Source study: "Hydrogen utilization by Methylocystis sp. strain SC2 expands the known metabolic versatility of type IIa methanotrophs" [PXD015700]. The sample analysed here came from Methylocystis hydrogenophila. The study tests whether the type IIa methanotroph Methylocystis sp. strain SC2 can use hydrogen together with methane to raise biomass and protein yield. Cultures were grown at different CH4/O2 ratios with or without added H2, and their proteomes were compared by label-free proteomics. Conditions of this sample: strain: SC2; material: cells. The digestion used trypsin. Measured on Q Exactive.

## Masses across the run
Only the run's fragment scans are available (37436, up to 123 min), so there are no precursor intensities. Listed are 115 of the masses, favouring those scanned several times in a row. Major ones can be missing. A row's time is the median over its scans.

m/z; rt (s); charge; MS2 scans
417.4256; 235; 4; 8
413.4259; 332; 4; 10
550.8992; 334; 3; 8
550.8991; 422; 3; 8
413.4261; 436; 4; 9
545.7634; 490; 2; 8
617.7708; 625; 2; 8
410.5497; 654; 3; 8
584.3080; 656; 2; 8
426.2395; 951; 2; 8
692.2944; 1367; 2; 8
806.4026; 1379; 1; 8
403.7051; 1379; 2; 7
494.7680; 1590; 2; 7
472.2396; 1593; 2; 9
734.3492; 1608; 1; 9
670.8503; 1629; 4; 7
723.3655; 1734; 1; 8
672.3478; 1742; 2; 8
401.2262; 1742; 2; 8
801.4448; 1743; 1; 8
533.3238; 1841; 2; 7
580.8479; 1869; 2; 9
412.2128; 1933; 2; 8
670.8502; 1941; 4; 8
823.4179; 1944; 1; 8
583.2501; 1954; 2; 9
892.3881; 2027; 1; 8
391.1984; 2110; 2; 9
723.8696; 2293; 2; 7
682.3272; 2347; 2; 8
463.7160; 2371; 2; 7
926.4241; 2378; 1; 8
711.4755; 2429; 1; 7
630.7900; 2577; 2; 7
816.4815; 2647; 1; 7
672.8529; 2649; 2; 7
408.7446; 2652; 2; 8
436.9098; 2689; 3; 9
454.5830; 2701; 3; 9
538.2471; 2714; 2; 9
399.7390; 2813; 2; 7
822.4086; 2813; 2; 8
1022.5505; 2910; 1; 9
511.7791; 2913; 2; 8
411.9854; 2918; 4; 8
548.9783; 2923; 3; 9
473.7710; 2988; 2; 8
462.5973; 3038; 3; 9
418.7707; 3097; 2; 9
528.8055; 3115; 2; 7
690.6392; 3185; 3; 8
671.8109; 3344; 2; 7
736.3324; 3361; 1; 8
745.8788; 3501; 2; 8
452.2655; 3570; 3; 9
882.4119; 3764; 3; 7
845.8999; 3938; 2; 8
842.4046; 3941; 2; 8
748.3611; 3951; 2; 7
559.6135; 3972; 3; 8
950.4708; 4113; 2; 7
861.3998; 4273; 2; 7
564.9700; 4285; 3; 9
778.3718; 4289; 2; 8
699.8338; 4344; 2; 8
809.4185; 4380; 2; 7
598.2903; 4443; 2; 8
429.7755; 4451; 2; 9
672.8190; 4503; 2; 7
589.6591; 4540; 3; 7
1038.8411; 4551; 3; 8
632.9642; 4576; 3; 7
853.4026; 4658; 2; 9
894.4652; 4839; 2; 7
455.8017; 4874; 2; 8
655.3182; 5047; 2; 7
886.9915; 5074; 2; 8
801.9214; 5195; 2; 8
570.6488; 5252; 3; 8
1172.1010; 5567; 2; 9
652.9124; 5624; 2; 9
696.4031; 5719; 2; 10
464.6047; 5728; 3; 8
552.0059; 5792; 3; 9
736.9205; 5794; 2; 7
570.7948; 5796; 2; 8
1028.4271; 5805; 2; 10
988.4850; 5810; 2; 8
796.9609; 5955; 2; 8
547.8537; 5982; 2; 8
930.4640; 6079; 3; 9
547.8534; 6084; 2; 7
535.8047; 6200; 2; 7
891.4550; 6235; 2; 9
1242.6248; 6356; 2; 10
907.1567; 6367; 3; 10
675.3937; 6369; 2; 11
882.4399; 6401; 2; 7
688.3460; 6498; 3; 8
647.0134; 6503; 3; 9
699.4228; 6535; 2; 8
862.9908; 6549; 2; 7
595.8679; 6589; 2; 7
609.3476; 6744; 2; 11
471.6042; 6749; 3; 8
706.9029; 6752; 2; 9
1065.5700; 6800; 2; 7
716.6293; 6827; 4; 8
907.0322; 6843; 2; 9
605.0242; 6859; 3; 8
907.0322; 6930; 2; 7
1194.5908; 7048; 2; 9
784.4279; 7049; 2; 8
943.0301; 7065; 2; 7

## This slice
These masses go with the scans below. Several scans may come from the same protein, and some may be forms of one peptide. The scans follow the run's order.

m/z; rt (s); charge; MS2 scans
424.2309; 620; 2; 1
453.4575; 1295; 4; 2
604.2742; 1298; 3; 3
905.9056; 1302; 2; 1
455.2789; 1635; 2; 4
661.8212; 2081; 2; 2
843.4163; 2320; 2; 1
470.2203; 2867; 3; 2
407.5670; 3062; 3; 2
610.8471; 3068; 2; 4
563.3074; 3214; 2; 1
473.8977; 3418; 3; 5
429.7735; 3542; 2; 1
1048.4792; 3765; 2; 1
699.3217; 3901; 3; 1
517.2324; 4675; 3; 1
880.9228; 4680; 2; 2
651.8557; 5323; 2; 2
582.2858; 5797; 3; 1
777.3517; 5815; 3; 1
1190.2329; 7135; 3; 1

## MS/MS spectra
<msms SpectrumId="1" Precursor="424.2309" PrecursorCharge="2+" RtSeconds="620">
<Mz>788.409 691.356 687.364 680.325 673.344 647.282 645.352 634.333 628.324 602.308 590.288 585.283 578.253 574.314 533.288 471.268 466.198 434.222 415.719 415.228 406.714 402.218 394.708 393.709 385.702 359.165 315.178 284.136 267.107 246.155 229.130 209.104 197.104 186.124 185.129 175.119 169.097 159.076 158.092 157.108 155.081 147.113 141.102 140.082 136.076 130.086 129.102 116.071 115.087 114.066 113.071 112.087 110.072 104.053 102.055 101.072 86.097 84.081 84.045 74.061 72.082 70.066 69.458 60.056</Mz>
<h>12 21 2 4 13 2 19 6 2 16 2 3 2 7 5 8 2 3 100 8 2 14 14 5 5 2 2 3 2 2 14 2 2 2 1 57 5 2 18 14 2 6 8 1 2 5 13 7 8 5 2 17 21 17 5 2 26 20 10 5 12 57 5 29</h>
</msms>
Plausible peptides: {"RGTVGMAR": 0.99}
Fragment annotation: 175.119 -> y1 +R, 246.155 -> y2 +A, 434.222 -> y4 +GM, 533.288 -> y5 +V, 634.333 -> y6 +T, 691.356 -> y7 +G, 315.178 -> b3 +RGT, 471.268 -> b5 +VG, 602.308 -> b6 +M, 673.344 -> b7 +A, 157.108 -> y1-H2O, 158.092 -> y1-NH3, 229.130 -> y2-NH3, 197.104 -> b2-NH3, 585.283 -> b6-NH3, 574.314 -> a6, 645.352 -> a7, 415.228 -> parent-H2O²⁺, 415.719 -> parent-NH3²⁺, 159.076 -> int GT, 72.082 -> imm(V), 74.061 -> imm(T), 104.053 -> imm(M), 112.087 -> imm(R-NH3)

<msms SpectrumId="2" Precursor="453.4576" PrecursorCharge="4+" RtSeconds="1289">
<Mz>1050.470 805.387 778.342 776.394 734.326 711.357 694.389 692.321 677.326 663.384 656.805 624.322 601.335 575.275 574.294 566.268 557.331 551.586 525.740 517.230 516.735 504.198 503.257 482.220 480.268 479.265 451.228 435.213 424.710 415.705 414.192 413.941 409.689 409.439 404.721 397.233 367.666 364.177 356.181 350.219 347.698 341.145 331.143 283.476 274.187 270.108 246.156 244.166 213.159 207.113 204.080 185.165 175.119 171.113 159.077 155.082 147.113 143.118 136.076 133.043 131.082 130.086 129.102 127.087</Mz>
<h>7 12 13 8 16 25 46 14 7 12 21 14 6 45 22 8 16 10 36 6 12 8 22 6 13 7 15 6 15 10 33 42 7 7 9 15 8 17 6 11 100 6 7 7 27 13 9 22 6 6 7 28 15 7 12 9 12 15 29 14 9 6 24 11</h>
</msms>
Plausible peptides: {"TGPGDAYVSDHSGSPHAR": 0.99}
Fragment annotation: 175.119 -> y1 +R, 246.156 -> y2 +A, 480.268 -> y4 +PH, 624.322 -> y6 +GS, 711.357 -> y7 +S, 356.181 -> y7²⁺, 424.710 -> y8²⁺ +H, 283.476 -> y8³⁺, 482.220 -> y9²⁺ +D, 1050.470 -> y10 +S, 525.740 -> y10²⁺, 575.275 -> y11²⁺ +V, 656.805 -> y12²⁺ +Y, 692.321 -> y13²⁺ +A, 778.342 -> y15²⁺ +GD, 551.586 -> y16³⁺ +P, 413.941 -> y16⁴⁺, 159.077 -> b2 +TG, 415.705 -> y8-H2O²⁺, 516.735 -> y10-H2O²⁺, 517.230 -> y10-NH3²⁺, 566.268 -> y11-H2O²⁺, 131.082 -> a2, 270.108 -> int PGD, 341.145 -> int PGDA, 136.076 -> imm(Y), 414.192 -> y16⁴⁺ isotope

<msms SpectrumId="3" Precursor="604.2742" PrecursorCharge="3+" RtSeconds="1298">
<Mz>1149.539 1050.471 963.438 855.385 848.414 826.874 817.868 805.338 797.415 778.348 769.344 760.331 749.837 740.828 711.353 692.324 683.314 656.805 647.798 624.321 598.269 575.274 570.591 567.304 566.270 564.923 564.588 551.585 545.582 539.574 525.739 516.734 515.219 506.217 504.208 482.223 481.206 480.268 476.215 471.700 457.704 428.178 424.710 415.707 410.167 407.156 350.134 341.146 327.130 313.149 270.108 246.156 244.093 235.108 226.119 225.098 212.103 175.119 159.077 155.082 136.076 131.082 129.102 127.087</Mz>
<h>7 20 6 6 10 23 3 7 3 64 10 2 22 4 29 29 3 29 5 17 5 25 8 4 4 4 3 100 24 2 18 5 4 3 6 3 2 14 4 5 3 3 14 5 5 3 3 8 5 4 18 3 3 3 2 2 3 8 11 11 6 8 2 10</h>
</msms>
Same neutral mass as scan 2, at another charge and at about the same time. Recurring here: that scan's y9²⁺, y10, y10²⁺, y11²⁺, y12²⁺, y13²⁺, y15²⁺ and y16³⁺.
Plausible peptides: {"TGPGDAYVSDHSGSPHAR": 0.99}
Fragment annotation: 175.119 -> y1 +R, 246.156 -> y2 +A, 480.268 -> y4 +PH, 567.304 -> y5 +S, 624.321 -> y6 +G, 711.353 -> y7 +S, 848.414 -> y8 +H, 424.710 -> y8²⁺, 963.438 -> y9 +D, 482.223 -> y9²⁺, 1050.471 -> y10 +S, 525.739 -> y10²⁺, 1149.539 -> y11 +V, 575.274 -> y11²⁺, 656.805 -> y12²⁺ +Y, 692.324 -> y13²⁺ +A, 749.837 -> y14²⁺ +D, 778.348 -> y15²⁺ +G, 826.874 -> y16²⁺ +P, 551.585 -> y16³⁺, 855.385 -> y17²⁺ +G, 570.591 -> y17³⁺, 159.077 -> b2 +TG, 313.149 -> b4 +PG, 428.178 -> b5 +D, 415.707 -> y8-H2O²⁺, 516.734 -> y10-H2O²⁺, 566.270 -> y11-H2O²⁺, 647.798 -> y12-H2O²⁺, 683.314 -> y13-H2O²⁺, 740.828 -> y14-H2O²⁺, 769.344 -> y15-H2O²⁺, 817.868 -> y16-H2O²⁺, 410.167 -> b5-H2O, 481.206 -> b6-H2O, 131.082 -> a2, 598.269 -> parent-H2O³⁺, 127.087 -> int GP-CO, 155.082 -> int GP, 212.103 -> int GPG, 225.098 -> int HS, 235.108 -> int AY, 244.093 -> int GDA, 270.108 -> int PGD, 327.130 -> int GPGD, 341.146 -> int PGDA, 350.134 -> int DAY, 407.156 -> int GDAY, 504.208 -> int PGDAY, 136.076 -> imm(Y)

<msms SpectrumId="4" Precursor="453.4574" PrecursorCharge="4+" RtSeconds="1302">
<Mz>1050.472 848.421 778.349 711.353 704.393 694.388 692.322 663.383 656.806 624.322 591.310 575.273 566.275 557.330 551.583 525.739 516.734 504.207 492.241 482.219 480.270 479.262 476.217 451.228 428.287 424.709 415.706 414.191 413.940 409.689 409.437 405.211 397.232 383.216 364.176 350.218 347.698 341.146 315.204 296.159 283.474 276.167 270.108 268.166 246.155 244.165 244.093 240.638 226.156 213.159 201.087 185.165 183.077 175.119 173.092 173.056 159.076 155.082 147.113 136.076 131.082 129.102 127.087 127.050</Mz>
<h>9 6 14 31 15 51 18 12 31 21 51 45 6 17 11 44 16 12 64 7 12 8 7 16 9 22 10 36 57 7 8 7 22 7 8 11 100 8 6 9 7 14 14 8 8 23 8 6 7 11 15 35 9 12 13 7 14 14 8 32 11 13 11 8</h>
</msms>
Same neutral mass as scan 3, in a different charge state and at about the same time. Recurring here: that scan's y9²⁺, y10, y10²⁺, y11²⁺, y12²⁺, y13²⁺, y15²⁺ and y16³⁺.
Plausible peptides: {"TGPGDAYVSDHSGSPHAR": 0.99}
Fragment annotation: 175.119 -> y1 +R, 246.155 -> y2 +A, 383.216 -> y3 +H, 480.270 -> y4 +P, 240.638 -> y4²⁺, 624.322 -> y6 +GS, 711.353 -> y7 +S, 848.421 -> y8 +H, 424.709 -> y8²⁺, 283.474 -> y8³⁺, 482.219 -> y9²⁺ +D, 1050.472 -> y10 +S, 525.739 -> y10²⁺, 575.273 -> y11²⁺ +V, 656.806 -> y12²⁺ +Y, 692.322 -> y13²⁺ +A, 778.349 -> y15²⁺ +GD, 551.583 -> y16³⁺ +P, 413.940 -> y16⁴⁺, 159.076 -> b2 +TG, 415.706 -> y8-H2O²⁺, 516.734 -> y10-H2O²⁺, 131.082 -> a2, 244.093 -> int GDA, 270.108 -> int PGD, 341.146 -> int PGDA, 504.207 -> int PGDAY, 136.076 -> imm(Y), 414.191 -> y16⁴⁺ isotope
Looks chimeric with: EAIVSETR (2+, m/z 452.74): 201.087 -> b2, 276.167 -> y2, 405.211 -> y3, 492.241 -> y4, 591.310 -> y5, 704.393 -> y6

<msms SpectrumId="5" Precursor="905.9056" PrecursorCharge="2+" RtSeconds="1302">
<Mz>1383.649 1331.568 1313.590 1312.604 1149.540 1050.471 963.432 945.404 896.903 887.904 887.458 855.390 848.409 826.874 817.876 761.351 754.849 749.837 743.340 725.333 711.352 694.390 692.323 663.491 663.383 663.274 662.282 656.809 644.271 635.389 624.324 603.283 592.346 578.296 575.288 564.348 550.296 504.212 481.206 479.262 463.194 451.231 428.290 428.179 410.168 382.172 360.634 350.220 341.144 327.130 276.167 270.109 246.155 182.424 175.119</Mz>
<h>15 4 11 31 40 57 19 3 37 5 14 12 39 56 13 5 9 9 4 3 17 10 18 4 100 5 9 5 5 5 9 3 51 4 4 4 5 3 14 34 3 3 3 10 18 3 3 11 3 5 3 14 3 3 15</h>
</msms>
Same neutral mass as scan 4, in a different charge state and at about the same time. Recurring here: that scan's y1, y2, y6, y7, y8, y10, y12²⁺ and y13²⁺.
Plausible peptides: {"TGPGDAYVSDHSGSPHAR": 0.99}
Fragment annotation: 175.119 -> y1 +R, 246.155 -> y2 +A, 624.324 -> y6, 711.352 -> y7 +S, 848.409 -> y8 +H, 963.432 -> y9 +D, 1050.471 -> y10 +S, 1149.540 -> y11 +V, 1312.604 -> y12 +Y, 656.809 -> y12²⁺, 1383.649 -> y13 +A, 692.323 -> y13²⁺, 749.837 -> y14²⁺ +D, 826.874 -> y16²⁺ +PG, 855.390 -> y17²⁺ +G, 428.179 -> b5, 662.282 -> b7 +AY, 761.351 -> b8 +V, 1331.568 -> b14, 817.876 -> y16-H2O²⁺, 410.168 -> b5-H2O, 481.206 -> b6-H2O, 644.271 -> b7-H2O, 743.340 -> b8-H2O, 945.404 -> b10-H2O, 896.903 -> parent-H2O²⁺, 270.109 -> int PGD, 327.130 -> int GPGD, 341.144 -> int PGDA, 504.212 -> int PGDAY

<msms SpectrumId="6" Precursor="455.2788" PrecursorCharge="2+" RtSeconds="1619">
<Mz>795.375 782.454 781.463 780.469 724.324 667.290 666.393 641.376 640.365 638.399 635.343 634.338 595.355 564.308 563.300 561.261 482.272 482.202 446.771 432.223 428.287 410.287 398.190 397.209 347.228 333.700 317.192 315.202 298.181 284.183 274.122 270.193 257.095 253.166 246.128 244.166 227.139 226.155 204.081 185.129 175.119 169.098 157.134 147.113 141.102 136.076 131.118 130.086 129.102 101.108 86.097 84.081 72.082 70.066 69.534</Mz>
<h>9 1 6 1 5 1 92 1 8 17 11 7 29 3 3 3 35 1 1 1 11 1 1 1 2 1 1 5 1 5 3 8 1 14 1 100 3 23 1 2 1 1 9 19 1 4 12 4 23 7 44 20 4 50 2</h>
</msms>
Plausible peptides: {"LRPDLAPK": 0.95}
Fragment annotation: 147.113 -> y1 +K, 244.166 -> y2 +P, 315.202 -> y3 +A, 428.287 -> y4 +L, 640.365 -> y6 +PD, 270.193 -> b2 +LR, 482.272 -> b4 +PD, 595.355 -> b5 +L, 298.181 -> b5²⁺, 666.393 -> b6 +A, 333.700 -> b6²⁺, 129.102 -> y1-H2O, 130.086 -> y1-NH3, 226.155 -> y2-H2O, 227.139 -> y2-NH3, 253.166 -> b2-NH3, 638.399 -> a6, 446.771 -> parent-NH3²⁺, 141.102 -> int AP-CO, 157.134 -> int LA-CO, 169.098 -> int AP, 185.129 -> int LA, 397.209 -> int PDLA, 70.066 -> imm(P), 84.081 -> imm(K-NH3), 86.097 -> imm(L/I), 101.108 -> imm(K)

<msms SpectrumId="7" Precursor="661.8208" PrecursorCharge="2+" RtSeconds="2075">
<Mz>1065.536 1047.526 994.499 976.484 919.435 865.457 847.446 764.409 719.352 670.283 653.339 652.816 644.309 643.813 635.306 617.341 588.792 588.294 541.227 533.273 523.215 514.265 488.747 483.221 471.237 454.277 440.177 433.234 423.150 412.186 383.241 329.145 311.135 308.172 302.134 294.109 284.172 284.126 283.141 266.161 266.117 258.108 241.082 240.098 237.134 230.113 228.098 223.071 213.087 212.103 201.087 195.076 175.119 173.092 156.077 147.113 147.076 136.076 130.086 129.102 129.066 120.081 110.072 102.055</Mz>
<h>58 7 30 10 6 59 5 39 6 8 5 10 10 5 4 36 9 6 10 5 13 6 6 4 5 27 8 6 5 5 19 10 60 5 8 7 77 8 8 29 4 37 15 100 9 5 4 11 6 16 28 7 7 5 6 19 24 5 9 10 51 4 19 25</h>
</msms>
Plausible peptides: {"EQAETFYAVHK": 0.99}
Fragment annotation: 147.113 -> y1 +K, 284.172 -> y2 +H, 383.241 -> y3 +V, 454.277 -> y4 +A, 617.341 -> y5 +Y, 764.409 -> y6 +F, 865.457 -> y7 +T, 433.234 -> y7²⁺, 994.499 -> y8 +E, 1065.536 -> y9 +A, 533.273 -> y9²⁺, 258.108 -> b2 +EQ, 329.145 -> b3 +A, 129.102 -> y1-H2O, 130.086 -> y1-NH3, 266.161 -> y2-H2O, 847.446 -> y7-H2O, 976.484 -> y8-H2O, 488.747 -> y8-H2O²⁺, 1047.526 -> y9-H2O, 588.294 -> y10-H2O²⁺, 588.792 -> y10-NH3²⁺, 240.098 -> b2-H2O, 241.082 -> b2-NH3, 311.135 -> b3-H2O, 440.177 -> b4-H2O, 541.227 -> b5-H2O, 102.055 -> a1, 230.113 -> a2, 652.816 -> parent-H2O²⁺, 173.092 -> int AE-CO, 201.087 -> int AE, 237.134 -> int VH, 284.126 -> int AET-H2O, 302.134 -> int AET, 308.172 -> int AVH, 412.186 -> int TFY, 471.237 -> int YAVH, 483.221 -> int TFYA, 110.072 -> imm(H), 120.081 -> imm(F), 136.076 -> imm(Y)

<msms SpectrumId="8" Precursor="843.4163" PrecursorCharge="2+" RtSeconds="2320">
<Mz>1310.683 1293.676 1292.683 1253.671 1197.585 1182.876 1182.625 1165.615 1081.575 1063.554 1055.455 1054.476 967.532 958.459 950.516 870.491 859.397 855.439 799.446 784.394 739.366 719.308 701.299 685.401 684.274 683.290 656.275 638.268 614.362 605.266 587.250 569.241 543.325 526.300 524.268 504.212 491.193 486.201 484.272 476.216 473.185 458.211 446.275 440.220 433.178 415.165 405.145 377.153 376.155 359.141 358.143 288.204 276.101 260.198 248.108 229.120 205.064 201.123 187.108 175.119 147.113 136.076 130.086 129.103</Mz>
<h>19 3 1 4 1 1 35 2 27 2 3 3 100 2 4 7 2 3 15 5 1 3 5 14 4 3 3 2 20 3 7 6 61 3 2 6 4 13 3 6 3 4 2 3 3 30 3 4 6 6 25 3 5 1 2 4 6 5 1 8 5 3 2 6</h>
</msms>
Plausible peptides: {"EVM(ox)GATNPANAAPGTIR": 0.99}
Fragment annotation: 175.119 -> y1 +R, 288.204 -> y2 +I, 446.275 -> y4 +GT, 543.325 -> y5 +P, 614.362 -> y6 +A, 685.401 -> y7 +A, 799.446 -> y8 +N, 870.491 -> y9 +A, 967.532 -> y10 +P, 484.272 -> y10²⁺, 1081.575 -> y11 +N, 1182.625 -> y12 +T, 1253.671 -> y13 +A, 1310.683 -> y14 +G, 229.120 -> b2 +EV, 376.155 -> b3 +M(ox), 433.178 -> b4 +G, 504.212 -> b5 +A, 605.266 -> b6 +T, 719.308 -> b7 +N, 526.300 -> y5-NH3, 950.516 -> y10-NH3, 1063.554 -> y11-H2O, 1165.615 -> y12-NH3, 1292.683 -> y14-H2O, 1293.676 -> y14-NH3, 358.143 -> b3-H2O, 415.165 -> b4-H2O, 486.201 -> b5-H2O, 587.250 -> b6-H2O, 701.299 -> b7-H2O, 1054.476 -> b11-H2O, 1055.455 -> b11-NH3, 201.123 -> a2, 476.216 -> a5, 205.064 -> int M(ox)G, 276.101 -> int M(ox)GA, 377.153 -> int M(ox)GAT

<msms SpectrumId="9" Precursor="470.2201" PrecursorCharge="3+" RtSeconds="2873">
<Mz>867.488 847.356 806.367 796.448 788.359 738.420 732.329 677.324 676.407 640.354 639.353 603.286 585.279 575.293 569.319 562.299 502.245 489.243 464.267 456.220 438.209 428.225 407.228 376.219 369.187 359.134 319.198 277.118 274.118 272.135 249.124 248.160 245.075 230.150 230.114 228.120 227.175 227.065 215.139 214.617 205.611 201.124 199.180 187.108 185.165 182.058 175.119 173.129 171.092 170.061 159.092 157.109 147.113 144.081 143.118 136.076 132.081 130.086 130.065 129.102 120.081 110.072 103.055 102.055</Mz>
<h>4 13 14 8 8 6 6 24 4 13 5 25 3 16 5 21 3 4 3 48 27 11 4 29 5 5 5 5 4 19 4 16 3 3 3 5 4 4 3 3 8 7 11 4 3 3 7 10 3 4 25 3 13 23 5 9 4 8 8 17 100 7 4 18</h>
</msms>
Plausible peptides: no reliable match

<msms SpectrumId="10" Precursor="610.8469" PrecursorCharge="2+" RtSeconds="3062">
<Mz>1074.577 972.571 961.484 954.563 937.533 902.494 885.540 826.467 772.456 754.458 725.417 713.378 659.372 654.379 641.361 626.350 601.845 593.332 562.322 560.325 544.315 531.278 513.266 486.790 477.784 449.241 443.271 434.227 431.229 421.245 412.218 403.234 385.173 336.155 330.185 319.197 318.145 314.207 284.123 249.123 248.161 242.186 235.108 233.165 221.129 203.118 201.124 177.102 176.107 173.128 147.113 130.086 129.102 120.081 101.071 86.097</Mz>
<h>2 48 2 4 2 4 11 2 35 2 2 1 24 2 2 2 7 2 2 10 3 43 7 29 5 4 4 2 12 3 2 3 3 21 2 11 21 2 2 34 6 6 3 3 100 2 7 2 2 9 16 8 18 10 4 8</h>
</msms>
Plausible peptides: {"TFSIIKPDATK": 0.50, "TFSILKPDATK": 0.50}
Fragment annotation (top candidate): 147.113 -> y1 +K, 248.161 -> y2 +T, 319.197 -> y3 +A, 434.227 -> y4 +D, 531.278 -> y5 +P, 659.372 -> y6 +K, 772.456 -> y7 +I, 885.540 -> y8 +I, 443.271 -> y8²⁺, 972.571 -> y9 +S, 486.790 -> y9²⁺, 560.325 -> y10²⁺ +F, 249.123 -> b2 +TF, 336.155 -> b3 +S, 449.241 -> b4 +I, 562.322 -> b5 +I, 902.494 -> b8 +KPD, 1074.577 -> b10 +AT, 129.102 -> y1-H2O, 130.086 -> y1-NH3, 513.266 -> y5-H2O, 641.361 -> y6-H2O, 954.563 -> y9-H2O, 477.784 -> y9-H2O²⁺, 318.145 -> b3-H2O, 431.229 -> b4-H2O, 544.315 -> b5-H2O, 221.129 -> a2, 421.245 -> a4, 601.845 -> parent-H2O²⁺, 173.128 -> int SI-CO, 201.124 -> int SI, 235.108 -> int FS, 242.186 -> int IK, 284.123 -> int PDA, 314.207 -> int SII, 385.173 -> int PDAT, 412.218 -> int KPDA, 86.097 -> imm(L/I), 120.081 -> imm(F)

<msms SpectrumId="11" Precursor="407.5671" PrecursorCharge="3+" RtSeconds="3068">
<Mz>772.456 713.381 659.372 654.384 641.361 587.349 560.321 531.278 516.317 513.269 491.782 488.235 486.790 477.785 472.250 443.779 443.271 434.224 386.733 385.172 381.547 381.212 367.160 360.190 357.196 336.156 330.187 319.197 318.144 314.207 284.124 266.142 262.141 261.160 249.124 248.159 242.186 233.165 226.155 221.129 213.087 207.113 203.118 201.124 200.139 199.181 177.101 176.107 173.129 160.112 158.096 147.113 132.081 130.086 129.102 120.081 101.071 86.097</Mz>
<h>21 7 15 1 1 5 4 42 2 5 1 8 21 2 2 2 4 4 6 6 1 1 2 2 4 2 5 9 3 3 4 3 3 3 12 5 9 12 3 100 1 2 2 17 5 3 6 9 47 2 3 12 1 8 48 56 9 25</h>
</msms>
Plausible peptides: {"TFSIIKPDATK": 0.50, "TFSILKPDATK": 0.50}
Fragment annotation (top candidate): 147.113 -> y1 +K, 248.159 -> y2 +T, 319.197 -> y3 +A, 434.224 -> y4 +D, 531.278 -> y5 +P, 266.142 -> y5²⁺, 659.372 -> y6 +K, 330.187 -> y6²⁺, 772.456 -> y7 +I, 386.733 -> y7²⁺, 443.271 -> y8²⁺ +I, 486.790 -> y9²⁺ +S, 560.321 -> y10²⁺ +F, 249.124 -> b2 +TF, 336.156 -> b3 +S, 129.102 -> y1-H2O, 130.086 -> y1-NH3, 513.269 -> y5-H2O, 641.361 -> y6-H2O, 477.785 -> y9-H2O²⁺, 318.144 -> b3-H2O, 221.129 -> a2, 173.129 -> int SI-CO, 201.124 -> int SI, 213.087 -> int PD, 226.155 -> int KP, 242.186 -> int IK, 284.124 -> int PDA, 314.207 -> int SII, 385.172 -> int PDAT, 86.097 -> imm(L/I), 120.081 -> imm(F)

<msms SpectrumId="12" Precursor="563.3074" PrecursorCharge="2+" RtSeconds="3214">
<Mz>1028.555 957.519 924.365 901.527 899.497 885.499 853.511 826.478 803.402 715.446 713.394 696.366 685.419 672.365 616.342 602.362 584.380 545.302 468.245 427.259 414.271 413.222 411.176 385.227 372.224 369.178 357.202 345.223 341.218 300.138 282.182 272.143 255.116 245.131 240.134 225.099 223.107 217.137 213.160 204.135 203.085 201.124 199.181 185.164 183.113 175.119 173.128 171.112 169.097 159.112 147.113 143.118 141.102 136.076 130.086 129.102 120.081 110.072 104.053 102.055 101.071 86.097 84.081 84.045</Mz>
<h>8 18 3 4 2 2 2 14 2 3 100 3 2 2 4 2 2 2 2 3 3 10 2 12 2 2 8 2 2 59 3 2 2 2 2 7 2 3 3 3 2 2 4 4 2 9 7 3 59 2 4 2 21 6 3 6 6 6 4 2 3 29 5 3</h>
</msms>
Plausible peptides: {"PAMLPAAEVAR": 0.99}
Fragment annotation: 175.119 -> y1 +R, 345.223 -> y3 +VA, 545.302 -> y5 +AE, 616.342 -> y6 +A, 713.394 -> y7 +P, 357.202 -> y7²⁺, 826.478 -> y8 +L, 957.519 -> y9 +M, 1028.555 -> y10 +A, 169.097 -> b2 +PA, 300.138 -> b3 +M, 413.222 -> b4 +L, 696.366 -> y7-NH3, 141.102 -> a2, 272.143 -> a3, 385.227 -> a4, 143.118 -> int VA-CO, 171.112 -> int VA, 203.085 -> int AM, 217.137 -> int ML-CO, 240.134 -> int PAA, 245.131 -> int ML, 282.182 -> int LPA, 369.178 -> int PAAE, 468.245 -> int PAAEV, 84.045 -> imm(E-H2O), 86.097 -> imm(L/I), 102.055 -> imm(E), 104.053 -> imm(M)

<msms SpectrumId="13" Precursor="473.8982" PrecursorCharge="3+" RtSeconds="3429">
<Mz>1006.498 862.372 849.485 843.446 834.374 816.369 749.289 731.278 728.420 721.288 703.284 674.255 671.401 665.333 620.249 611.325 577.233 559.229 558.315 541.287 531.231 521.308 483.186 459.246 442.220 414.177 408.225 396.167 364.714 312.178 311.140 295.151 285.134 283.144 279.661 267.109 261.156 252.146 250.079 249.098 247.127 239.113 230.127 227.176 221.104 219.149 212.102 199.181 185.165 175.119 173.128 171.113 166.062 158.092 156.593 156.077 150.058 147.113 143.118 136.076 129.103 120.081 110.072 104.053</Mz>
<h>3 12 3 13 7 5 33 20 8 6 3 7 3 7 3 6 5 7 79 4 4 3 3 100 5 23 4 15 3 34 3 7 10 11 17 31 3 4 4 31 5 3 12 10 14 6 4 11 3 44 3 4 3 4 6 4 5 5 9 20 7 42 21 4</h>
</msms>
Plausible peptides: {"EHFYDGIVFHR": 0.99}
Fragment annotation: 175.119 -> y1 +R, 312.178 -> y2 +H, 156.593 -> y2²⁺, 459.246 -> y3 +F, 230.127 -> y3²⁺, 558.315 -> y4 +V, 279.661 -> y4²⁺, 671.401 -> y5 +I, 728.420 -> y6 +G, 364.714 -> y6²⁺, 843.446 -> y7 +D, 267.109 -> b2 +EH, 414.177 -> b3 +F, 749.289 -> b6 +YDG, 862.372 -> b7 +I, 158.092 -> y1-NH3, 295.151 -> y2-NH3, 442.220 -> y3-NH3, 541.287 -> y4-NH3, 249.098 -> b2-H2O, 396.167 -> b3-H2O, 559.229 -> b4-H2O, 674.255 -> b5-H2O, 731.278 -> b6-H2O, 239.113 -> a2, 834.374 -> a7, 143.118 -> int GI-CO, 171.113 -> int GI, 283.144 -> int FY-CO, 285.134 -> int HF, 311.140 -> int FY, 483.186 -> int FYDG, 110.072 -> imm(H), 120.081 -> imm(F), 136.076 -> imm(Y)

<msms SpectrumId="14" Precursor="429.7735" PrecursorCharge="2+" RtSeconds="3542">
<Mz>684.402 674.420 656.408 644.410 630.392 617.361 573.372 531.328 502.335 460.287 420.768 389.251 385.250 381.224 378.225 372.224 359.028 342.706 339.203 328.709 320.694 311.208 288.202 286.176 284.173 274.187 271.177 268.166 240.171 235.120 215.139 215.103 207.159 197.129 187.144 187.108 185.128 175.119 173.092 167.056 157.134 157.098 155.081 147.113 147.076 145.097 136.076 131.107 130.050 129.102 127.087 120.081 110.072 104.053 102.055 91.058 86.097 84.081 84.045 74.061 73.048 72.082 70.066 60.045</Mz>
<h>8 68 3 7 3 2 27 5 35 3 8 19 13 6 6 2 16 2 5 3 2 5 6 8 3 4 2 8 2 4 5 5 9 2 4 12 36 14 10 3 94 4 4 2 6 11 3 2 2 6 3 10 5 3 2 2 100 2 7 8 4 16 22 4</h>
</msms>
Plausible peptides: {"ALTALTLR": 0.99}
Fragment annotation: 175.119 -> y1 +R, 288.202 -> y2 +L, 389.251 -> y3 +T, 502.335 -> y4 +L, 573.372 -> y5 +A, 674.420 -> y6 +T, 185.128 -> b2 +AL, 286.176 -> b3 +T, 271.177 -> y2-NH3, 372.224 -> y3-NH3, 656.408 -> y6-H2O, 328.709 -> y6-H2O²⁺, 385.250 -> y7-H2O²⁺, 268.166 -> b3-H2O, 339.203 -> b4-H2O, 157.134 -> a2, 420.768 -> parent-H2O²⁺, 145.097 -> int TA-CO, 155.081 -> int TA-H2O, 173.092 -> int TA, 187.144 -> int LT-CO, 197.129 -> int LT-H2O, 215.139 -> int LT, 74.061 -> imm(T), 86.097 -> imm(L/I)

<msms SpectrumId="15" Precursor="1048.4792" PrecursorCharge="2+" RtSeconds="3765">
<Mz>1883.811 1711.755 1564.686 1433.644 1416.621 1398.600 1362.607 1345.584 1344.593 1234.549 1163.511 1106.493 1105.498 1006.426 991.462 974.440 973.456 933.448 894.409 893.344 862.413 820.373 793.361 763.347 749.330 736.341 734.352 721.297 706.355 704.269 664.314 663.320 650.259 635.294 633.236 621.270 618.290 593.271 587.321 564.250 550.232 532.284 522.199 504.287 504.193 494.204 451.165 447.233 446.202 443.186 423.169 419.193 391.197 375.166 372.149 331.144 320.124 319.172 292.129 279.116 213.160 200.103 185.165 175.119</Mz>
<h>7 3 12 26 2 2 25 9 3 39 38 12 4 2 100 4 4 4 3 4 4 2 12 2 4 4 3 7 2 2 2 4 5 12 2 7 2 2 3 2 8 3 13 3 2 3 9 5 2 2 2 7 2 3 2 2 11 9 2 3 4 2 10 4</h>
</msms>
Plausible peptides: {"VIDGFMAQAGDPTGTGMQGSR": 0.99}
Fragment annotation: 175.119 -> y1 +R, 319.172 -> y3 +GS, 447.233 -> y4 +Q, 635.294 -> y6 +GM, 736.341 -> y7 +T, 793.361 -> y8 +G, 894.409 -> y9 +T, 991.462 -> y10 +P, 1106.493 -> y11 +D, 1163.511 -> y12 +G, 1234.549 -> y13 +A, 1362.607 -> y14 +Q, 1433.644 -> y15 +A, 1564.686 -> y16 +M, 1711.755 -> y17 +F, 1883.811 -> y19 +DG, 213.160 -> b2 +VI, 663.320 -> b6, 734.352 -> b7 +A, 862.413 -> b8 +Q, 933.448 -> b9 +A, 1105.498 -> b11 +GD, 974.440 -> y10-NH3, 1344.593 -> y14-H2O, 1345.584 -> y14-NH3, 1416.621 -> y15-NH3, 185.165 -> a2, 706.355 -> a7, 200.103 -> int AQ, 279.116 -> int FM, 320.124 -> int DGF, 331.144 -> int MAQ, 372.149 -> int QAGD, 451.165 -> int DGFM

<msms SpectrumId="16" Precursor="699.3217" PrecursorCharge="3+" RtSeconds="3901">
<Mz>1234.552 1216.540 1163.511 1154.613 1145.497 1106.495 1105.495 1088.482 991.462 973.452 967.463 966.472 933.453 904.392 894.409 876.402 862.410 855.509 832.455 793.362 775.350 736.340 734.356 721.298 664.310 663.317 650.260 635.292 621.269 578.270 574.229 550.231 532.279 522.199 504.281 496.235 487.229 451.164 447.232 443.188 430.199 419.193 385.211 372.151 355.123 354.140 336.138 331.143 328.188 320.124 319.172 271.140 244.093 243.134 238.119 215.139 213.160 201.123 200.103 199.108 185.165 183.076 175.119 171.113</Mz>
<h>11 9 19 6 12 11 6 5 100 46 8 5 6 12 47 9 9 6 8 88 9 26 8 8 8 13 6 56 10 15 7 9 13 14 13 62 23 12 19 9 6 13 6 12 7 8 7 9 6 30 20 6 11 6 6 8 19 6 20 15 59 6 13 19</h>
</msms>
Same neutral mass as scan 15, at another charge, but 2 min later. The peaks in common include that scan's y6, y7, y8, y9, y10, y11, y12 and y13.
Plausible peptides: {"VIDGFMAQAGDPTGTGMQGSR": 0.99}
Fragment annotation: 175.119 -> y1 +R, 319.172 -> y3 +GS, 447.232 -> y4 +Q, 578.270 -> y5 +M, 635.292 -> y6 +G, 736.340 -> y7 +T, 793.362 -> y8 +G, 894.409 -> y9 +T, 991.462 -> y10 +P, 496.235 -> y10²⁺, 1106.495 -> y11 +D, 1163.511 -> y12 +G, 1234.552 -> y13 +A, 213.160 -> b2 +VI, 328.188 -> b3 +D, 385.211 -> b4 +G, 532.279 -> b5 +F, 663.317 -> b6 +M, 734.356 -> b7 +A, 862.410 -> b8 +Q, 933.453 -> b9 +A, 1105.495 -> b11 +GD, 775.350 -> y8-H2O, 876.402 -> y9-H2O, 487.229 -> y10-H2O²⁺, 1145.497 -> y12-H2O, 1216.540 -> y13-H2O, 973.452 -> b10-NH3, 1088.482 -> b11-NH3, 185.165 -> a2, 504.281 -> a5, 171.113 -> int PT-CO, 199.108 -> int PT, 200.103 -> int AQ, 244.093 -> int AGD, 271.140 -> int AQA, 320.124 -> int DGF, 331.143 -> int MAQ, 336.138 -> int GFM, 372.151 -> int QAGD, 451.164 -> int DGFM

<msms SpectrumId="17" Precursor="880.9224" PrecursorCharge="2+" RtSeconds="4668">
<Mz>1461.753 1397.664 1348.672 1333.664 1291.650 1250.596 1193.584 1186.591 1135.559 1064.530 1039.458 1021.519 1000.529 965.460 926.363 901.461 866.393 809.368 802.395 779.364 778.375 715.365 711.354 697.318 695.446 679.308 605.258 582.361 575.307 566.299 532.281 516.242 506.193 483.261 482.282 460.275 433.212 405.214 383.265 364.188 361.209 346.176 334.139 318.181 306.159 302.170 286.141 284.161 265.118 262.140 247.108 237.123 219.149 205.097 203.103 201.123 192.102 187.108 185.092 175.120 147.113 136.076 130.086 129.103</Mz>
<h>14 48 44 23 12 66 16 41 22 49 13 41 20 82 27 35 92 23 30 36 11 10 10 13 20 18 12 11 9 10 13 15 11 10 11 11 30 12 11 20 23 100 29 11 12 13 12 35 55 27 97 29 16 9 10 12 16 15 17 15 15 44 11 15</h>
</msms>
Plausible peptides: {"YTVFGEVVSGM(ox)DVVDK": 0.99}
Fragment annotation: 147.113 -> y1 +K, 262.140 -> y2 +D, 361.209 -> y3 +V, 460.275 -> y4 +V, 575.307 -> y5 +D, 779.364 -> y7 +GM(ox), 866.393 -> y8 +S, 965.460 -> y9 +V, 1064.530 -> y10 +V, 1193.584 -> y11 +E, 1250.596 -> y12 +G, 1397.664 -> y13 +F, 265.118 -> b2 +YT, 364.188 -> b3 +V, 697.318 -> b6 +FGE, 129.103 -> y1-H2O, 130.086 -> y1-NH3, 715.365 -> y7-CH4SO, 802.395 -> y8-CH4SO, 901.461 -> y9-CH4SO, 1000.529 -> y10-CH4SO, 1186.591 -> y12-CH4SO, 1333.664 -> y13-CH4SO, 247.108 -> b2-H2O, 346.176 -> b3-H2O, 679.308 -> b6-H2O, 778.375 -> b7-H2O, 237.123 -> a2, 187.108 -> int VS, 201.123 -> int TV, 205.097 -> int FG, 286.141 -> int GEV, 334.139 -> int FGE, 405.214 -> int TVFG, 433.212 -> int VFGE, 136.076 -> imm(Y)

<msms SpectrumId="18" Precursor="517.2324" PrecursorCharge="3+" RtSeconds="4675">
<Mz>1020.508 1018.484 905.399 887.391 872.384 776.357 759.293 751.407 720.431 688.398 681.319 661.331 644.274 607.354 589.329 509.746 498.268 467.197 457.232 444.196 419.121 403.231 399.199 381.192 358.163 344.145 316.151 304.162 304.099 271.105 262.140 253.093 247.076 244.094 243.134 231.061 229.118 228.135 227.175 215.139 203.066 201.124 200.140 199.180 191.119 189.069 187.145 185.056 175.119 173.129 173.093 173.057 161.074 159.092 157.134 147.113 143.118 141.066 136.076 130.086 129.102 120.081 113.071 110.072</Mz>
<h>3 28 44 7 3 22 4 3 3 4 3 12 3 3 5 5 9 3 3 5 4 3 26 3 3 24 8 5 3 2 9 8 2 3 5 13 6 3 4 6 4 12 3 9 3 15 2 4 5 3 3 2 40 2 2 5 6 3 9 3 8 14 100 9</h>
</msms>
Plausible peptides: {"GMDDIIEDYVHDK": 0.99}
Fragment annotation: 147.113 -> y1 +K, 262.140 -> y2 +D, 399.199 -> y3 +H, 498.268 -> y4 +V, 661.331 -> y5 +Y, 776.357 -> y6 +D, 905.399 -> y7 +E, 1018.484 -> y8 +I, 509.746 -> y8²⁺, 681.319 -> y11²⁺ +DDI, 189.069 -> b2 +GM, 304.099 -> b3 +D, 419.121 -> b4 +D, 129.102 -> y1-H2O, 130.086 -> y1-NH3, 381.192 -> y3-H2O, 887.391 -> y7-H2O, 444.196 -> y7-H2O²⁺, 161.074 -> a2, 199.180 -> int II-CO, 201.124 -> int DI-CO, 203.066 -> int DD-CO, 215.139 -> int IE-CO, 227.175 -> int II, 229.118 -> int DI, 231.061 -> int DD, 243.134 -> int IE, 247.076 -> int MD, 253.093 -> int HD, 344.145 -> int DDI, 358.163 -> int IED, 457.232 -> int DDII, 110.072 -> imm(H), 136.076 -> imm(Y)

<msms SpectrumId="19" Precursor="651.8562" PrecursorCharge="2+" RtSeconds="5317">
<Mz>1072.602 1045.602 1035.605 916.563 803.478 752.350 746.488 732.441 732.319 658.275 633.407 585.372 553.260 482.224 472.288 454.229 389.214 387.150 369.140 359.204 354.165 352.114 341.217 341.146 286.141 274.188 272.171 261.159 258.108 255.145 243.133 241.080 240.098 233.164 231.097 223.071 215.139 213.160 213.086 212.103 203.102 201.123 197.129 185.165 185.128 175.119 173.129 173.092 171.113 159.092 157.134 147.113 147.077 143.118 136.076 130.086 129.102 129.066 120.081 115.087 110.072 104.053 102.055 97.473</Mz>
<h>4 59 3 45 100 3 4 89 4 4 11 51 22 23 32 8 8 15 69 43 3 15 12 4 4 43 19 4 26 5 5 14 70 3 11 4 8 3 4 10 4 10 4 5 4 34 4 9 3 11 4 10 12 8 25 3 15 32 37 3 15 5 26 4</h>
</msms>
Plausible peptides: {"EQELAFLLSPR": 0.99}
Fragment annotation: 175.119 -> y1 +R, 272.171 -> y2 +P, 359.204 -> y3 +S, 472.288 -> y4 +L, 585.372 -> y5 +L, 732.441 -> y6 +F, 803.478 -> y7 +A, 916.563 -> y8 +L, 1045.602 -> y9 +E, 258.108 -> b2 +EQ, 387.150 -> b3 +E, 255.145 -> y2-NH3, 240.098 -> b2-H2O, 241.080 -> b2-NH3, 369.140 -> b3-H2O, 482.224 -> b4-H2O, 553.260 -> b5-H2O, 102.055 -> a1, 157.134 -> int LA-CO, 173.129 -> int LS-CO, 185.128 -> int LA, 201.123 -> int LS, 215.139 -> int EL-CO, 233.164 -> int FL-CO, 243.133 -> int EL, 261.159 -> int FL, 120.081 -> imm(F)

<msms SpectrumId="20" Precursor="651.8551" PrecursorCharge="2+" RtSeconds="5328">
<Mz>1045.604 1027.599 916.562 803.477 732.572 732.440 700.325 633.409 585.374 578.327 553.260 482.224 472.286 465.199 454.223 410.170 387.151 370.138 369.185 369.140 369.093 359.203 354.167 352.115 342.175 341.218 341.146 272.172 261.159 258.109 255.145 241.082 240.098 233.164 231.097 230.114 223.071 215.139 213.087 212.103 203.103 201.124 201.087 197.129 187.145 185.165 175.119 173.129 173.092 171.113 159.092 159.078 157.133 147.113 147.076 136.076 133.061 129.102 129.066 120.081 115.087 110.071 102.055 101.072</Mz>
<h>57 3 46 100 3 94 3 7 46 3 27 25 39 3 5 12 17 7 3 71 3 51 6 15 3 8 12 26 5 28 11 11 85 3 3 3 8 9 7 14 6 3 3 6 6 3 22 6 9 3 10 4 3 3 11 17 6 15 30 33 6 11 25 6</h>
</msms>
The same precursor as scan 19 and at about the same time. The peaks in common include scan 19's y2, y3, y4, y5, y6, y7, y8 and y9.
Plausible peptides: {"EQELAFLLSPR": 0.99}
Fragment annotation: 175.119 -> y1 +R, 272.172 -> y2 +P, 359.203 -> y3 +S, 472.286 -> y4 +L, 585.374 -> y5 +L, 732.440 -> y6 +F, 803.477 -> y7 +A, 916.562 -> y8 +L, 1045.604 -> y9 +E, 258.109 -> b2 +EQ, 387.151 -> b3 +E, 255.145 -> y2-NH3, 342.175 -> y3-NH3, 1027.599 -> y9-H2O, 578.327 -> y10-H2O²⁺, 240.098 -> b2-H2O, 241.082 -> b2-NH3, 369.140 -> b3-H2O, 482.224 -> b4-H2O, 553.260 -> b5-H2O, 700.325 -> b6-H2O, 102.055 -> a1, 230.114 -> a2, 173.129 -> int LS-CO, 201.124 -> int LS, 233.164 -> int FL-CO, 261.159 -> int FL, 101.072 -> imm(Q), 120.081 -> imm(F)

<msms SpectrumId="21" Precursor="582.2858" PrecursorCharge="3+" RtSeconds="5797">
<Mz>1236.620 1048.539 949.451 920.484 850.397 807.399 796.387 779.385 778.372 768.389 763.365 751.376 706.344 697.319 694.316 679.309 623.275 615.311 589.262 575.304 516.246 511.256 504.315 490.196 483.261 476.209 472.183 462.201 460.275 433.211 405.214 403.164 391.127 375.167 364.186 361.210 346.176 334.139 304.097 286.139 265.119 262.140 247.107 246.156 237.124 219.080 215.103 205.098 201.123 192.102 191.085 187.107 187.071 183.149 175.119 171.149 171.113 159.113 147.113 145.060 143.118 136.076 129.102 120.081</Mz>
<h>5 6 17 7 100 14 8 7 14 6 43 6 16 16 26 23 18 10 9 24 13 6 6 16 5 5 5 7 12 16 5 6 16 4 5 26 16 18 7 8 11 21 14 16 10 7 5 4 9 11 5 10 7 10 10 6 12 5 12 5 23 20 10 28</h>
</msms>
Against scan 17, this peptide measures about 15.99 Da lighter. Shared peaks include that scan's b2, b3, b6, y1, y2, y3, y4 and y5. Shifted by that mass: that scan's y7 to 763.365, y8 to 850.397, y10 to 1048.539.
Plausible peptides: {"YTVFGEVVSGMDVVDK": 0.99}
Fragment annotation: 147.113 -> y1 +K, 262.140 -> y2 +D, 361.210 -> y3 +V, 460.275 -> y4 +V, 575.304 -> y5 +D, 706.344 -> y6 +M, 763.365 -> y7 +G, 850.397 -> y8 +S, 1048.539 -> y10 +VV, 265.119 -> b2 +YT, 364.186 -> b3 +V, 511.256 -> b4 +F, 697.319 -> b6 +GE, 796.387 -> b7 +V, 129.102 -> y1-H2O, 247.107 -> b2-H2O, 346.176 -> b3-H2O, 679.309 -> b6-H2O, 778.372 -> b7-H2O, 237.124 -> a2, 483.261 -> a4, 768.389 -> a7, 145.060 -> int SG, 159.113 -> int VS-CO, 187.071 -> int GE, 187.107 -> int VS, 201.123 -> int TV, 205.098 -> int FG, 215.103 -> int DV, 286.139 -> int GEV, 304.097 -> int GMD, 334.139 -> int FGE, 375.167 -> int VSGM, 391.127 -> int SGMD, 403.164 -> int GMDV, 405.214 -> int TVFG, 433.211 -> int VFGE, 120.081 -> imm(F), 136.076 -> imm(Y)

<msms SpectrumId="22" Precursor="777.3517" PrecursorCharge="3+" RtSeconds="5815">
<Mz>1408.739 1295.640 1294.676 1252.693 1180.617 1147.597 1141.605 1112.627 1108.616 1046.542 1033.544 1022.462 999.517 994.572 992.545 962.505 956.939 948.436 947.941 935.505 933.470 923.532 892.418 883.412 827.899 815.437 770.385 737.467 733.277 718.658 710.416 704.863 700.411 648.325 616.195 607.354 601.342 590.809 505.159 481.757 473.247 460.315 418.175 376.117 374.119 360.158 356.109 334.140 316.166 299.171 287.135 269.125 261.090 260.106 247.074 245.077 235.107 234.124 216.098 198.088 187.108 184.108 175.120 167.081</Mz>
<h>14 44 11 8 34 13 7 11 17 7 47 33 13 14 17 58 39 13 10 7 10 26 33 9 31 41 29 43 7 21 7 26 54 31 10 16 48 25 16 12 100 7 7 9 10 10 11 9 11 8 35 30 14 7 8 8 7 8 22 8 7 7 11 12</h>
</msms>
Plausible peptides: {"ASQMEEDMLDFAFDVKPNSR": 0.99}
Fragment annotation: 175.120 -> y1 +R, 473.247 -> y4 +PNS, 601.342 -> y5 +K, 700.411 -> y6 +V, 815.437 -> y7 +D, 962.505 -> y8 +F, 481.757 -> y8²⁺, 1033.544 -> y9 +A, 1180.617 -> y10 +F, 590.809 -> y10²⁺, 1295.640 -> y11 +D, 648.325 -> y11²⁺, 704.863 -> y12²⁺ +L, 770.385 -> y13²⁺ +M, 827.899 -> y14²⁺ +D, 892.418 -> y15²⁺ +E, 956.939 -> y16²⁺ +E, 1022.462 -> y17²⁺ +M, 287.135 -> b3 +ASQ, 418.175 -> b4 +M, 883.412 -> y15-H2O²⁺, 947.941 -> y16-H2O²⁺, 948.436 -> y16-NH3²⁺, 269.125 -> b3-H2O, 198.088 -> int SQ-H2O, 216.098 -> int SQ, 245.077 -> int ED, 247.074 -> int DM, 260.106 -> int QM, 261.090 -> int ME, 334.140 -> int DFA, 356.109 -> int EED-H2O, 360.158 -> int DML, 374.119 -> int EED, 376.117 -> int EDM, 505.159 -> int MEED

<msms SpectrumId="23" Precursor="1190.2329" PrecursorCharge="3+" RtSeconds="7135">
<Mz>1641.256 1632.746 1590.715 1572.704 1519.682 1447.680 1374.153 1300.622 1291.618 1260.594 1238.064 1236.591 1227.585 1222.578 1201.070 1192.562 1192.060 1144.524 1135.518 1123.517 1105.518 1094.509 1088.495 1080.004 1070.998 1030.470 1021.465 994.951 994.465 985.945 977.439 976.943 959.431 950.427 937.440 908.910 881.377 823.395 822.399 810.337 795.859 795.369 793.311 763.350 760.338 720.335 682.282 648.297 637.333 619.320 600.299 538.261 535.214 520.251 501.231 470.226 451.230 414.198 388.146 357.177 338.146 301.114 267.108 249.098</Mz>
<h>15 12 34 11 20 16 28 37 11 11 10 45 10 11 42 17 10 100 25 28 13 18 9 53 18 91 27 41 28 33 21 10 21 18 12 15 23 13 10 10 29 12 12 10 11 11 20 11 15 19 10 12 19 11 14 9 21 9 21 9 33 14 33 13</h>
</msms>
Plausible peptides: {"EHALSVGENSVHGSDAPETAAVEIAQFFSGNEIVG": 0.99}
Fragment annotation: 822.399 -> y8, 267.108 -> b2 +EH, 338.146 -> b3 +A, 451.230 -> b4 +L, 538.261 -> b5 +S, 637.333 -> b6 +V, 823.395 -> b8 +GE, 937.440 -> b9 +N, 1260.594 -> b12 +SVH, 1519.682 -> b15 +GSD, 760.338 -> b15²⁺, 1590.715 -> b16 +A, 795.859 -> b16²⁺, 908.910 -> b18²⁺ +PE, 959.431 -> b19²⁺ +T, 994.951 -> b20²⁺ +A, 1030.470 -> b21²⁺ +A, 1080.004 -> b22²⁺ +V, 1144.524 -> b23²⁺ +E, 1201.070 -> b24²⁺ +I, 1236.591 -> b25²⁺ +A, 1300.622 -> b26²⁺ +Q, 1374.153 -> b27²⁺ +F, 1447.680 -> b28²⁺ +F, 1641.256 -> b32²⁺, 249.098 -> b2-H2O, 520.251 -> b5-H2O, 619.320 -> b6-H2O, 1105.518 -> b11-H2O, 1572.704 -> b16-H2O, 950.427 -> b19-H2O²⁺, 985.945 -> b20-H2O²⁺, 1021.465 -> b21-H2O²⁺, 1070.998 -> b22-H2O²⁺, 1135.518 -> b23-H2O²⁺, 1192.060 -> b24-H2O²⁺, 1192.562 -> b24-NH3²⁺, 1227.585 -> b25-H2O²⁺, 1291.618 -> b26-H2O²⁺, 1632.746 -> b32-NH3²⁺, 301.114 -> int GEN, 357.177 -> int NEI, 388.146 -> int GENS, 414.198 -> int GNEI, 470.226 -> int PETAA

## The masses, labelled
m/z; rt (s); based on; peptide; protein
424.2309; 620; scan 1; RGTVGMAR; Peptidyl-prolyl cis-trans isomerase (A0ABX6EMY8)
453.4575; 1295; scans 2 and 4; TGPGDAYVSDHSGSPHAR; sdhD
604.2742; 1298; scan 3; TGPGDAYVSDHSGSPHAR; sdhD
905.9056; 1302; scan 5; TGPGDAYVSDHSGSPHAR; sdhD
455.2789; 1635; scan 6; LRPDLAPK; Peptidyl-prolyl cis-trans isomerase (A0ABX6EMY8)
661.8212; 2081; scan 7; EQAETFYAVHK; ndk
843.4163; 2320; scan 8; EVM(ox)GATNPANAAPGTIR; ndk
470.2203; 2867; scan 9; unassigned; -
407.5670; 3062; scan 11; TFSIIKPDATK (I or L uncertain); ndk
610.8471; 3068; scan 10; TFSIIKPDATK (I or L uncertain); ndk
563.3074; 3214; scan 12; PAMLPAAEVAR; SDR family oxidoreductase (A0ABX6EH17)
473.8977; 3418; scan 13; EHFYDGIVFHR; Peptidyl-prolyl cis-trans isomerase (A0ABX6EMY8)
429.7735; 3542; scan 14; ALTALTLR; SDR family oxidoreductase (A0ABX6EH17)
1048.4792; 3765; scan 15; VIDGFMAQAGDPTGTGMQGSR; Peptidyl-prolyl cis-trans isomerase (A0ABX6EMY8)
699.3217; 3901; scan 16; VIDGFMAQAGDPTGTGMQGSR; Peptidyl-prolyl cis-trans isomerase (A0ABX6EMY8)
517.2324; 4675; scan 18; GMDDIIEDYVHDK; sdhD
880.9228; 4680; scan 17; YTVFGEVVSGM(ox)DVVDK; Peptidyl-prolyl cis-trans isomerase (A0ABX6EMY8)
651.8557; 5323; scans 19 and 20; EQELAFLLSPR; ChbG/HpnK family deacetylase (A0ABX6EIX8)
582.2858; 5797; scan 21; YTVFGEVVSGMDVVDK; Peptidyl-prolyl cis-trans isomerase (A0ABX6EMY8)
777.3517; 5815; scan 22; ASQMEEDMLDFAFDVKPNSR; 2Fe-2S iron-sulfur cluster binding domain-containing protein (A0A3G8M9N4)
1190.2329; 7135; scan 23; EHALSVGENSVHGSDAPETAAVEIAQFFSGNEIVG; a variant or close relative of ndk

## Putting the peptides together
- Scans 1, 6, 13, 15, 16, 17 and 21: 5 peptides of Peptidyl-prolyl cis-trans isomerase (F7D13_15625, A0ABX6EMY8, Methylocystis rosea). These scans cover residues 43-50, 61-92, 107-114 and 140-155 of its 183 residues.
- Scans 2, 3, 4, 5 and 18: 2 peptides of Succinate dehydrogenase hydrophobic membrane anchor subunit (sdhD, A0ABX6EGN9, Methylocystis rosea). These scans cover residues 12-29 and 87-99 of its 131 residues.
- Scans 7, 8, 10, 11 and 23: 4 peptides of Nucleoside diphosphate kinase (ndk, A0A9W6GUA8, Methylocystis echinoides) or of its close relatives.
- Scans 12 and 14: 2 peptides of SDR family oxidoreductase (F7D13_06555, A0ABX6EH17, Methylocystis rosea). These scans cover residues 116-123 and 207-217 of its 262 residues.